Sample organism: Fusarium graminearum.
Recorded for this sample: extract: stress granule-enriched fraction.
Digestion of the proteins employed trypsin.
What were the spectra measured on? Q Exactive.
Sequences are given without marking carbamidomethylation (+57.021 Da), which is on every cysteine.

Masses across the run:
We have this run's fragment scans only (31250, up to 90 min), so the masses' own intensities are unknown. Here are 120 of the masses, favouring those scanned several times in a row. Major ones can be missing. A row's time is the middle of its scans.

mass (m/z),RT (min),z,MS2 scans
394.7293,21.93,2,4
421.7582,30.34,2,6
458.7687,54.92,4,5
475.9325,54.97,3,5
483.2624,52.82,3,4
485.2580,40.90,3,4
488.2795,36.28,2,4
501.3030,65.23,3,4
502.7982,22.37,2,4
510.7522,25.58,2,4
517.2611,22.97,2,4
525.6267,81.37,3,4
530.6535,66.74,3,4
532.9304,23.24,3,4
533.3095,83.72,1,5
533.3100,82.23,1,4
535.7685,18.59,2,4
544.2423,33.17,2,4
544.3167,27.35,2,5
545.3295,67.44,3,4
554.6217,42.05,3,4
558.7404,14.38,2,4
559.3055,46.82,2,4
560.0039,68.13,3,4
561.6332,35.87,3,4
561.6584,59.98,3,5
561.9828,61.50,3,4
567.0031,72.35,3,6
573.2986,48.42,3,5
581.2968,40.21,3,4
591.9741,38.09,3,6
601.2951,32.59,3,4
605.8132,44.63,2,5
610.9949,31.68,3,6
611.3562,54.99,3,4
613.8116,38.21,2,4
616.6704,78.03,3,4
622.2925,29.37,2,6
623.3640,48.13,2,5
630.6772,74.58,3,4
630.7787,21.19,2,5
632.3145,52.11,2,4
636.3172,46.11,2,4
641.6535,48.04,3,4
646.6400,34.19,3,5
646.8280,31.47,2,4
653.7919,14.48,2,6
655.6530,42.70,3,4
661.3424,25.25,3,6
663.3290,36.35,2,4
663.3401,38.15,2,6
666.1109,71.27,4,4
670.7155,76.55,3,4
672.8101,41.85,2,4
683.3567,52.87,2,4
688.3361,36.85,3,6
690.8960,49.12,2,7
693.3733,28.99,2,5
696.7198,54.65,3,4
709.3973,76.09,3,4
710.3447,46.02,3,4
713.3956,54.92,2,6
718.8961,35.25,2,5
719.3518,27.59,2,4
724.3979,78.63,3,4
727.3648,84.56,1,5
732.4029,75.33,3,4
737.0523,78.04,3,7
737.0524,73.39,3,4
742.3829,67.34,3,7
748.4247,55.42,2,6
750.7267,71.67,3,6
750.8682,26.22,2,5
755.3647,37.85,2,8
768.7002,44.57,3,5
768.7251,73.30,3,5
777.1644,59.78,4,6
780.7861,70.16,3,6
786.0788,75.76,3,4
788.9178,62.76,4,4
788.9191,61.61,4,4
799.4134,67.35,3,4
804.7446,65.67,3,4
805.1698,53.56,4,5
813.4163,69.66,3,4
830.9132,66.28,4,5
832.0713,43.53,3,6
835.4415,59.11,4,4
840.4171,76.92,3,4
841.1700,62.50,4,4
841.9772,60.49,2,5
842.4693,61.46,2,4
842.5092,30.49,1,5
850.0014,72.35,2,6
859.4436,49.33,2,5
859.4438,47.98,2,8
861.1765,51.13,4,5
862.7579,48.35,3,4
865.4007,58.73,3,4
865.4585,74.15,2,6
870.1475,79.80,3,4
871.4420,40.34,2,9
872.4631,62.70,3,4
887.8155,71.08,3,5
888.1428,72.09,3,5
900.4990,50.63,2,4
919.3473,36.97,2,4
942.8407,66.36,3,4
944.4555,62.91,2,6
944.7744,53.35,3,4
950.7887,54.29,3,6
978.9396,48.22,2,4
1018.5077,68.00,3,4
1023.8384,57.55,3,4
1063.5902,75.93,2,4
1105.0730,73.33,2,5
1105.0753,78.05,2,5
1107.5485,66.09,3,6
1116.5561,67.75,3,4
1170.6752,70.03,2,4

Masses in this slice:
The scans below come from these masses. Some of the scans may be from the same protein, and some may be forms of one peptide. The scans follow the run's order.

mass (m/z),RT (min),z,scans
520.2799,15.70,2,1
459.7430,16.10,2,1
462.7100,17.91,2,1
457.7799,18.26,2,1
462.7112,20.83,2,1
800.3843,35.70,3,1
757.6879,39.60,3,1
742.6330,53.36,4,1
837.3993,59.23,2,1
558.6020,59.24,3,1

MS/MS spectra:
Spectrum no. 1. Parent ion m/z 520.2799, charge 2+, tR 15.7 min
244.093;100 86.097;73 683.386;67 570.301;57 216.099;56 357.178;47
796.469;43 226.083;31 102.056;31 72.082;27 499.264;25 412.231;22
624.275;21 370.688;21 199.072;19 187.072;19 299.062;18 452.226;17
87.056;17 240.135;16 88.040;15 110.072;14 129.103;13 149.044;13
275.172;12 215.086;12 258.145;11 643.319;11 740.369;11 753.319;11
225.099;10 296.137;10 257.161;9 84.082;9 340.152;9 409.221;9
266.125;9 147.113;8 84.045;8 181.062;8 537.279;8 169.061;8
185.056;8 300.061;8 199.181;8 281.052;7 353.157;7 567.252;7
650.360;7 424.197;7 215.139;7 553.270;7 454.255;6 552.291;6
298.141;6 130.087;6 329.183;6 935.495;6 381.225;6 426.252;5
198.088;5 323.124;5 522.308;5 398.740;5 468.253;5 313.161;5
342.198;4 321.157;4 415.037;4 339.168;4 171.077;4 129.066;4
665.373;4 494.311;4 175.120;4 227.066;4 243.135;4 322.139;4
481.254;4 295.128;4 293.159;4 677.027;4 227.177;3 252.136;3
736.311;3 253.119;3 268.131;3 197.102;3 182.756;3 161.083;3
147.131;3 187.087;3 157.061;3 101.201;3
Fragment matches:
- 147.113: y1
- 275.172: y2
- 412.231: y3
- 499.264: y4
- 570.301: y5
- 683.386: y6
- 342.198: y6²⁺
- 796.469: y7
- 398.740: y7²⁺
- 244.093: b2
- 357.178: b3
- 129.103: y1-H2O
- 130.087: y1-NH3
- 257.161: y2-H2O
- 258.145: y2-NH3
- 481.254: y4-H2O
- 552.291: y5-H2O
- 553.270: y5-NH3
- 665.373: y6-H2O
- 454.255: y8-H2O²⁺
- 226.083: b2-H2O
- 227.066: b2-NH3
- 339.168: b3-H2O
- 340.152: b3-NH3
- 87.056: a1
- 216.099: a2
- 329.183: a3
- 197.102: internal SH-CO
- 199.181: internal LL-CO
- 215.139: internal EL-CO
- 225.099: internal SH
- 227.177: internal LL
- 243.135: internal EL
- 266.125: internal HQ
- 296.137: internal ASH
- 353.157: internal SHQ
- 409.221: internal LASH
- 424.197: internal ASHQ
- 84.045: imm. E-H2O
- 84.082: imm. K-NH3
- 86.097: imm. L/I
- 102.056: imm. E
- 110.072: imm. H
Rank 1: NELLASHQK (99%)
Likely co-fragmented peptide: EGVEGDGGYR (2+), giving y1 175.120, b2 187.072, y4 452.226, y5 567.252, y6 624.275, y7 753.319

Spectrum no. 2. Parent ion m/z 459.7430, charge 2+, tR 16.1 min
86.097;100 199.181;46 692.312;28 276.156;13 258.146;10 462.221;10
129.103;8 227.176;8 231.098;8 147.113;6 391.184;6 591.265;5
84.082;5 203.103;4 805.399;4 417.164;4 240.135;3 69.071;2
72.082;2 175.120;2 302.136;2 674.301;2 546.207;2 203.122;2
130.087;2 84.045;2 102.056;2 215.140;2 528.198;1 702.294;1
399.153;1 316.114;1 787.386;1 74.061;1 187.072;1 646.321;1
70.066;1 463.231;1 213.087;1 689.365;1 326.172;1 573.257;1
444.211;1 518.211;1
Fragment matches:
- 147.113: y1
- 276.156: y2
- 391.184: y3
- 462.221: y4
- 591.265: y5
- 692.312: y6
- 805.399: y7
- 227.176: b2
- 129.103: y1-H2O
- 130.087: y1-NH3
- 258.146: y2-H2O
- 444.211: y4-H2O
- 573.257: y5-H2O
- 674.301: y6-H2O
- 787.386: y7-H2O
- 199.181: a2
- 187.072: internal AD
- 203.103: internal TE-CO
- 213.087: internal TE-H2O
- 215.140: internal IT
- 231.098: internal TE
- 302.136: internal TEA
- 316.114: internal EAD
- 417.164: internal TEAD
- 74.061: imm. T
- 84.045: imm. E-H2O
- 84.082: imm. K-NH3
- 86.097: imm. L/I
- 102.056: imm. E
Rank 1: IITEADEK (99%)

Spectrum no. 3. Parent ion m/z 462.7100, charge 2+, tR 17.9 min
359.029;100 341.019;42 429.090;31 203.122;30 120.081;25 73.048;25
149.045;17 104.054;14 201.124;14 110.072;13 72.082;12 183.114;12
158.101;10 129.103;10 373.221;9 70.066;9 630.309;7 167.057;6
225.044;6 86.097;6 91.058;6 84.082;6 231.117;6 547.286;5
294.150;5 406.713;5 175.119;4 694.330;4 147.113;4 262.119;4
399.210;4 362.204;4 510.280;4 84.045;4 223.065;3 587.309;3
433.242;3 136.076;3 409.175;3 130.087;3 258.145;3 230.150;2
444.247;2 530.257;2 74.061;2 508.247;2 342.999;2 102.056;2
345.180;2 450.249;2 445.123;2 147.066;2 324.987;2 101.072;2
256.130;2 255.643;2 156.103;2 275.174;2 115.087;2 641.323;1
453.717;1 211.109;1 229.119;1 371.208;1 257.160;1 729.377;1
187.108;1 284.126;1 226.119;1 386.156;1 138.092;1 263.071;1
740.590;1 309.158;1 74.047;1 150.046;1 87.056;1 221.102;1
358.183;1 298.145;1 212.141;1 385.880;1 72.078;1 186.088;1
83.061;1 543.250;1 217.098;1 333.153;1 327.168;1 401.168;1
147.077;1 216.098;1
Fragment matches:
- 147.113: y1
- 294.150: y2
- 409.175: y3
- 508.247: y4
- 231.117: b2
- 129.103: y1-H2O
- 130.087: y1-NH3
- 230.150: y2-CH4SO
- 345.180: y3-CH4SO
- 444.247: y4-CH4SO
- 630.309: y6-CH4SO
- 729.377: y7-CH4SO
- 203.122: a2
- 72.082: imm. V
- 84.082: imm. K-NH3
- 104.054: imm. M
Rank 1: MVADVDM(ox)K (90%)

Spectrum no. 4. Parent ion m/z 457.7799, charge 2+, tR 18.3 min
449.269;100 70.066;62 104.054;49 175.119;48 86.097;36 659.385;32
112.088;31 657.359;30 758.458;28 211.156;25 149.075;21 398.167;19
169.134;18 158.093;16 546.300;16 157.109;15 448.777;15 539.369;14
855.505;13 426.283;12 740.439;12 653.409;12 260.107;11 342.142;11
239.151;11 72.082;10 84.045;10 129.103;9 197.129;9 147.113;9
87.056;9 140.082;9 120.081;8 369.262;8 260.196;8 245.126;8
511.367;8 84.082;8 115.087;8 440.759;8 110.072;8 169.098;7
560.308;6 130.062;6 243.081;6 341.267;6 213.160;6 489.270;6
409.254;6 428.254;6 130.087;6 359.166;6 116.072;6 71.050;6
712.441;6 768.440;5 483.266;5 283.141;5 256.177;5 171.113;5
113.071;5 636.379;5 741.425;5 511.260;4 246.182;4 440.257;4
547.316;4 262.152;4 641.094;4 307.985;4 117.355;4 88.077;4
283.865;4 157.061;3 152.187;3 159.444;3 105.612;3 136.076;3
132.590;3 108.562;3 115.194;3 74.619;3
Fragment matches:
- 175.119: y1
- 262.152: y2
- 546.300: y5
- 659.385: y6
- 758.458: y7
- 256.177: b2
- 369.262: b3
- 426.283: b4
- 539.369: b5
- 653.409: b6
- 740.439: b7
- 157.109: y1-H2O
- 158.093: y1-NH3
- 245.126: y2-NH3
- 359.166: y3-NH3
- 741.425: y7-NH3
- 239.151: b2-NH3
- 409.254: b4-NH3
- 636.379: b6-NH3
- 341.267: a3
- 448.777: p-H2O²⁺
- 449.269: p-NH3²⁺
- 171.113: internal IG
- 213.160: internal VI
- 72.082: imm. V
- 86.097: imm. L/I
- 87.056: imm. N
- 112.088: imm. R-NH3
Rank 1: RVIGINSR (99%)

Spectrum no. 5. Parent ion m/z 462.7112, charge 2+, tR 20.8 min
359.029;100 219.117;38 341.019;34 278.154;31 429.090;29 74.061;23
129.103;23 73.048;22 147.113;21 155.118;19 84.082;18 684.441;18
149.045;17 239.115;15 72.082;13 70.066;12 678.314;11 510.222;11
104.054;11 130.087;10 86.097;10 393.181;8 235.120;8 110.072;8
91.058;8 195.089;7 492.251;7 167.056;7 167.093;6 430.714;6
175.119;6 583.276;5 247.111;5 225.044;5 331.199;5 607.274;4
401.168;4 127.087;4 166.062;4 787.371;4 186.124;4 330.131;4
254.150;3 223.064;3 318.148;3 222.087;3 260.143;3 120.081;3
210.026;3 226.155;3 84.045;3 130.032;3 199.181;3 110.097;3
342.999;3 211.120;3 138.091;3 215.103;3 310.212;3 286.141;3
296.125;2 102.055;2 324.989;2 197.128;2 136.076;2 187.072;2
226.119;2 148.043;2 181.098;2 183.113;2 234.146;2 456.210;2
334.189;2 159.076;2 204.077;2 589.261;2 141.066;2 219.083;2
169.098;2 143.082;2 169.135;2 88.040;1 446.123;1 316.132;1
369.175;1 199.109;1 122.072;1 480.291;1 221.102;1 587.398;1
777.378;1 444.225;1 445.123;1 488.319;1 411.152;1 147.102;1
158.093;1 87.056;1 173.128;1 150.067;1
Fragment matches:
- 147.113: y1
- 278.154: y2
- 393.181: y3
- 492.251: y4
- 607.274: y5
- 678.314: y6
- 777.378: y7
- 247.111: b2
- 318.148: b3
- 129.103: y1-H2O
- 130.087: y1-NH3
- 260.143: y2-H2O
- 589.261: y5-H2O
- 183.113: b2-CH4SO
- 254.150: b3-CH4SO
- 369.175: b4-CH4SO
- 583.276: b6-CH4SO
- 219.117: a2
- 430.714: p-CH4SO²⁺
- 286.141: internal VAD
- 330.131: internal DVD
- 401.168: internal ADVD
- 72.082: imm. V
- 84.082: imm. K-NH3
- 88.040: imm. D
- 104.054: imm. M
Rank 1: M(ox)VADVDMK (99%)

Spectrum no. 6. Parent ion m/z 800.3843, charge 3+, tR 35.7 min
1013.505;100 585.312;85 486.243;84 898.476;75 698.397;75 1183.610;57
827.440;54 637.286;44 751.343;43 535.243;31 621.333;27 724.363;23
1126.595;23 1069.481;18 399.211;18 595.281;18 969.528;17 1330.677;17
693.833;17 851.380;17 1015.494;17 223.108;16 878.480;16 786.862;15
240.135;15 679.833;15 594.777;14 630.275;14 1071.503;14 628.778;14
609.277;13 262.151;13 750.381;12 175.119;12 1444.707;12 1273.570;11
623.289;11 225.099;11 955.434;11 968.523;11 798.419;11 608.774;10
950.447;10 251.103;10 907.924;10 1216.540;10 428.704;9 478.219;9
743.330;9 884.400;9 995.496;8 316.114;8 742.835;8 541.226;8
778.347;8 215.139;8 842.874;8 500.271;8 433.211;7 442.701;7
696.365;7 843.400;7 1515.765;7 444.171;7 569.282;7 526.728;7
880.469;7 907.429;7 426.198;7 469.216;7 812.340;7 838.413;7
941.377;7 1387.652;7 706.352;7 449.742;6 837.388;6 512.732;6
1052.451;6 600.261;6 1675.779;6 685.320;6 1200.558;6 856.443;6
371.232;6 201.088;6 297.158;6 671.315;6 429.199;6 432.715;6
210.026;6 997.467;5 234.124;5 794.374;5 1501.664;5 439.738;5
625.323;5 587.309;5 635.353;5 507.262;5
Fragment matches:
- 175.119: y1
- 262.151: y2
- 399.211: y3
- 486.243: y4
- 585.312: y5
- 698.397: y6
- 827.440: y7
- 898.476: y8
- 449.742: y8²⁺
- 1013.505: y9
- 507.262: y9²⁺
- 1126.595: y10
- 1183.610: y11
- 1330.677: y12
- 1444.707: y13
- 1515.765: y14
- 1675.779: y15
- 838.413: y15²⁺
- 950.447: y17²⁺
- 1071.503: y19²⁺
- 371.232: b3
- 500.271: b4
- 587.309: b5
- 724.363: b6
- 884.400: b7
- 442.701: b7²⁺
- 955.434: b8
- 478.219: b8²⁺
- 1069.481: b9
- 535.243: b9²⁺
- 1216.540: b10
- 608.774: b10²⁺
- 1273.570: b11
- 637.286: b11²⁺
- 693.833: b12²⁺
- 1501.664: b13
- 751.343: b13²⁺
- 786.862: b14²⁺
- 851.380: b15²⁺
- 907.924: b16²⁺
- 469.216: y4-NH3
- 880.469: y8-H2O
- 995.496: y9-H2O
- 240.135: b2-H2O
- 706.352: b6-H2O
- 1052.451: b9-NH3
- 526.728: b9-NH3²⁺
- 600.261: b10-NH3²⁺
- 628.778: b11-NH3²⁺
- 685.320: b12-NH3²⁺
- 742.835: b13-NH3²⁺
- 778.347: b14-NH3²⁺
- 842.874: b15-NH3²⁺
- 696.365: a6
- 794.374: p-H2O³⁺
- 201.088: internal AE
- 225.099: internal SH
- 316.114: internal DAE
- 429.199: internal LDAE
- 433.211: internal FGLD
- 609.277: b10²⁺ iso1
- 743.330: b13-NH3²⁺ iso1
Rank 1: KEIESHCANFGLDAELVSHSR (99%)

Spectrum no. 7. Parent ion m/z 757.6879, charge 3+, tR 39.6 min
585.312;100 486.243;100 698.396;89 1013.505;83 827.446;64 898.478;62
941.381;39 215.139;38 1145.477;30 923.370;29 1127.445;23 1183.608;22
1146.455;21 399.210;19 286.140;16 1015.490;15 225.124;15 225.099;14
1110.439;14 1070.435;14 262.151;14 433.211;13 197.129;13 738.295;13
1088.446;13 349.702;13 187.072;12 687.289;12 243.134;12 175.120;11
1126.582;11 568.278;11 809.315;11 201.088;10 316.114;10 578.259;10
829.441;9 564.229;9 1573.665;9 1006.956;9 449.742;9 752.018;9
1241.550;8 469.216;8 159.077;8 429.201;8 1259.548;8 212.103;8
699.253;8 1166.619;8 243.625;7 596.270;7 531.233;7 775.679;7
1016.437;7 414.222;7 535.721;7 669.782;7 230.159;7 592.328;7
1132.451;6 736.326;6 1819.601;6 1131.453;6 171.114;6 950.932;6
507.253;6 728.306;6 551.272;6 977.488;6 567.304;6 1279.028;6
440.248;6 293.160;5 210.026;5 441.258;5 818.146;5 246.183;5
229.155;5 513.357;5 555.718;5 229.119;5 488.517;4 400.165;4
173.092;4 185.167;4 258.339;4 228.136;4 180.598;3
Against scan 6, the neutral mass is about 128.09 Da lighter. Shared peaks include scan 6's y6, y7, y8, y8²⁺, y9, y9²⁺, y10 and y11. Shifted by that mass, divided by the ion's charge: scan 6's b6 to 596.270 (b5 here), b9 to 941.381 (b8 here), b10 to 1088.446 (b9 here), b11 to 1145.477 (b10 here), b13²⁺ to 687.289 (b12²⁺ here).
Fragment matches:
- 175.120: y1
- 262.151: y2
- 399.210: y3
- 486.243: y4
- 243.625: y4²⁺
- 585.312: y5
- 293.160: y5²⁺
- 698.396: y6
- 349.702: y6²⁺
- 827.446: y7
- 414.222: y7²⁺
- 898.478: y8
- 449.742: y8²⁺
- 1013.505: y9
- 507.253: y9²⁺
- 1126.582: y10
- 1183.608: y11
- 243.134: b2
- 596.270: b5
- 941.381: b8
- 1088.446: b9
- 1145.477: b10
- 687.289: b12²⁺
- 1573.665: b14
- 469.216: y4-NH3
- 567.304: y5-H2O
- 568.278: y5-NH3
- 225.124: b2-H2O
- 578.259: b5-H2O
- 738.295: b6-H2O
- 923.370: b8-H2O
- 1070.435: b9-H2O
- 535.721: b9-H2O²⁺
- 564.229: b10-H2O²⁺
- 215.139: a2
- 752.018: p-NH3³⁺
- 159.077: internal DA-CO
- 171.114: internal GL
- 173.092: internal AE-CO
- 187.072: internal DA
- 201.088: internal AE
- 225.099: internal SH
- 229.119: internal LD
- 286.140: internal GLD
- 316.114: internal DAE
- 429.201: internal LDAE
- 433.211: internal FGLD
Rank 1: EIESHCANFGLDAELVSHSR (99%)

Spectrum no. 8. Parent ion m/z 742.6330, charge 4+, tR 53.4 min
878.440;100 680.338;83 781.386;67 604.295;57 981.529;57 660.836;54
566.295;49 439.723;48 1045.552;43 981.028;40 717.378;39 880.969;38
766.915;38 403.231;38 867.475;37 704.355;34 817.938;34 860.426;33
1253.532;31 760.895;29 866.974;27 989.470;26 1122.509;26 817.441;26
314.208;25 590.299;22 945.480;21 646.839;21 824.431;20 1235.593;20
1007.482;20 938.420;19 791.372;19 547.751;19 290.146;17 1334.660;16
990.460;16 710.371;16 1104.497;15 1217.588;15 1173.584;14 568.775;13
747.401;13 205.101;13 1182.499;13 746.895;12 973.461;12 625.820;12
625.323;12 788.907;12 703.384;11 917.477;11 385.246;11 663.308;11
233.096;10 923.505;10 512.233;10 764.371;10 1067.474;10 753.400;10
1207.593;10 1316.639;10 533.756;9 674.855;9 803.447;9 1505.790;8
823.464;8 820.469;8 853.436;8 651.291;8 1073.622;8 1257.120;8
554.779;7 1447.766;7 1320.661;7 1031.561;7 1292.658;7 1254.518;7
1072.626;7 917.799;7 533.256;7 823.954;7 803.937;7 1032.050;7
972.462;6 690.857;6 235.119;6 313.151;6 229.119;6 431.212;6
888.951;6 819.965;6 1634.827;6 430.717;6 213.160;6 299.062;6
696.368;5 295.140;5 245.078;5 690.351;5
Fragment matches:
- 290.146: y2
- 403.231: y3
- 566.295: y4
- 680.338: y5
- 781.386: y6
- 878.440: y7
- 439.723: y7²⁺
- 1007.482: y8
- 1122.509: y9
- 1235.593: y10
- 1334.660: y11
- 717.378: y24⁴⁺
- 314.208: b3
- 385.246: b4
- 1173.584: b10
- 704.355: b12²⁺
- 760.895: b13²⁺
- 817.441: b14²⁺
- 866.974: b15²⁺
- 981.028: b17²⁺
- 1045.552: b18²⁺
- 663.308: y5-NH3
- 860.426: y7-H2O
- 430.717: y7-H2O²⁺
- 431.212: y7-NH3²⁺
- 989.470: y8-H2O
- 990.460: y8-NH3
- 1104.497: y9-H2O
- 1217.588: y10-H2O
- 213.160: internal VL
- 229.119: internal LD
- 235.119: internal PH
- 245.078: internal DE
- 295.140: internal PTN-H2O
- 313.151: internal PTN
- 817.938: b14²⁺ iso1
- 867.475: b15²⁺ iso1
- 981.529: b17²⁺ iso1
Rank 1: TVLAACSWQRPHLIVLDEPTNYLDR (99%)

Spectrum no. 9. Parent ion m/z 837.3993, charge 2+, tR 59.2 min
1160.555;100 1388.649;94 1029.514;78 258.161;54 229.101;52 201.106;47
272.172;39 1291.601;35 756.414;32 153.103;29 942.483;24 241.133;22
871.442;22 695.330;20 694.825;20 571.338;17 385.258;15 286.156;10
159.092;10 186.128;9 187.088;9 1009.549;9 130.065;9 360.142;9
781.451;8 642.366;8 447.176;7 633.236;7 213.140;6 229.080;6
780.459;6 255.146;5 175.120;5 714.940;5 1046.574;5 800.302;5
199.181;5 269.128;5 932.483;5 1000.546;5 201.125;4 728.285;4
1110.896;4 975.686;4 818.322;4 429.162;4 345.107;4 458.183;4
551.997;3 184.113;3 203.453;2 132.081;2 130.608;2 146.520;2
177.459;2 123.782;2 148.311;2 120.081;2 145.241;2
Fragment matches:
- 175.120: y1
- 272.172: y2
- 385.258: y3
- 571.338: y4
- 642.366: y5
- 756.414: y6
- 871.442: y7
- 942.483: y8
- 1029.514: y9
- 1160.555: y10
- 1291.601: y11
- 1388.649: y12
- 694.825: y12²⁺
- 286.156: b2
- 255.146: y2-NH3
- 258.161: a2
- 201.106: internal PM-CO
- 229.101: internal PM
- 360.142: internal PMM
- 447.176: internal PMMS
- 633.236: internal PMMSAD
- 159.092: imm. W
- 695.330: y12²⁺ iso1
Rank 1: WVPMMSADNAWLPR (99%)

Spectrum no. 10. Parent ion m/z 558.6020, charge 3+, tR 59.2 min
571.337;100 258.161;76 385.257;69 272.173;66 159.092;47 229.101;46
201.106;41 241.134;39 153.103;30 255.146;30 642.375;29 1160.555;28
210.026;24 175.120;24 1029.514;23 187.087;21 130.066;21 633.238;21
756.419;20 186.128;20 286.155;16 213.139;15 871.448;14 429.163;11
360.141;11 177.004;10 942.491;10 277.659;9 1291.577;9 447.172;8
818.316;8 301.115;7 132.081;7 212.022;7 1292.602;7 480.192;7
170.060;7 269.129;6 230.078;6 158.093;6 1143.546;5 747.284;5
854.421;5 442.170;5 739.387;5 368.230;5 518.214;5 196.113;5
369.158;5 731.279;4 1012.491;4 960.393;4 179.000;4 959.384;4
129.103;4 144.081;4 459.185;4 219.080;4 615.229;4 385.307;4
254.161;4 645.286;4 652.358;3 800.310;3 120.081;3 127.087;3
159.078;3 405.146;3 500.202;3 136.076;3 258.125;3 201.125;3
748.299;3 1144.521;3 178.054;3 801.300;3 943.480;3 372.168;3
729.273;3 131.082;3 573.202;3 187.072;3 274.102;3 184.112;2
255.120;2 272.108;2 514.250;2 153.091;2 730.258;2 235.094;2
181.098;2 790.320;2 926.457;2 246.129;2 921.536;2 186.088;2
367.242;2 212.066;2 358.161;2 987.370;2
Same neutral mass as scan 9, at another charge and at about the same time. The peaks in common include that scan's y3, y4, y5, y6, y7, y8, y9 and y10.
Fragment matches:
- 175.120: y1
- 272.173: y2
- 385.257: y3
- 571.337: y4
- 642.375: y5
- 756.419: y6
- 871.448: y7
- 942.491: y8
- 1029.514: y9
- 1160.555: y10
- 286.155: b2
- 514.250: b4
- 645.286: b5
- 158.093: y1-NH3
- 254.161: y2-H2O
- 255.146: y2-NH3
- 368.230: y3-NH3
- 277.659: y4-NH3²⁺
- 739.387: y6-NH3
- 854.421: y7-NH3
- 1012.491: y9-NH3
- 258.161: a2
- 131.082: internal SA-CO
- 159.078: internal SA
- 186.088: internal NA
- 187.072: internal AD
- 201.106: internal PM-CO
- 219.080: internal MS
- 229.101: internal PM
- 230.078: internal DN
- 258.125: internal AW
- 274.102: internal SAD
- 301.115: internal ADN
- 360.141: internal PMM
- 372.168: internal NAW
- 405.146: internal MSAD
- 447.172: internal PMMS
- 518.214: internal PMMSA
- 633.238: internal PMMSAD
- 159.092: imm. W
Rank 1: WVPMMSADNAWLPR (99%)

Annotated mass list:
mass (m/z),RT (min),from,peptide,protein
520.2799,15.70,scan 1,NELLASHQK,Elongation factor 3 (A0A2H3GMK4)
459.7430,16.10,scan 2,IITEADEK,Elongation factor 3 (A0A2H3GMK4)
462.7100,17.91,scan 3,MVADVDM(ox)K,Elongation factor 3 (A0A2H3GMK4)
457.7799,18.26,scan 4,RVIGINSR,Elongation factor 3 (A0A2H3GMK4)
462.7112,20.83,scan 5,M(ox)VADVDMK,Elongation factor 3 (A0A2H3GMK4)
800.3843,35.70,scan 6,KEIESHCANFGLDAELVSHSR,Elongation factor 3 (A0A2H3GMK4)
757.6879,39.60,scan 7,EIESHCANFGLDAELVSHSR,Elongation factor 3 (A0A2H3GMK4)
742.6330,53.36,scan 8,TVLAACSWQRPHLIVLDEPTNYLDR,Elongation factor 3 (A0A2H3GMK4)
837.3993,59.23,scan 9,WVPMMSADNAWLPR,Elongation factor 3 (A0A2H3GMK4)
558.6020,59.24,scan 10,WVPMMSADNAWLPR,Elongation factor 3 (A0A2H3GMK4)

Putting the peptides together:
- Scans 1, 2, 3, 4, 5, 6, 7, 8, 9 and 10: 8 peptides of Elongation factor 3 (FUG_LOCUS416569, A0A2H3GMK4, Gibberella zeae). These scans cover residues 786-793, 807-814, 840-870, 884-904 and 916-940 of its 1055 residues.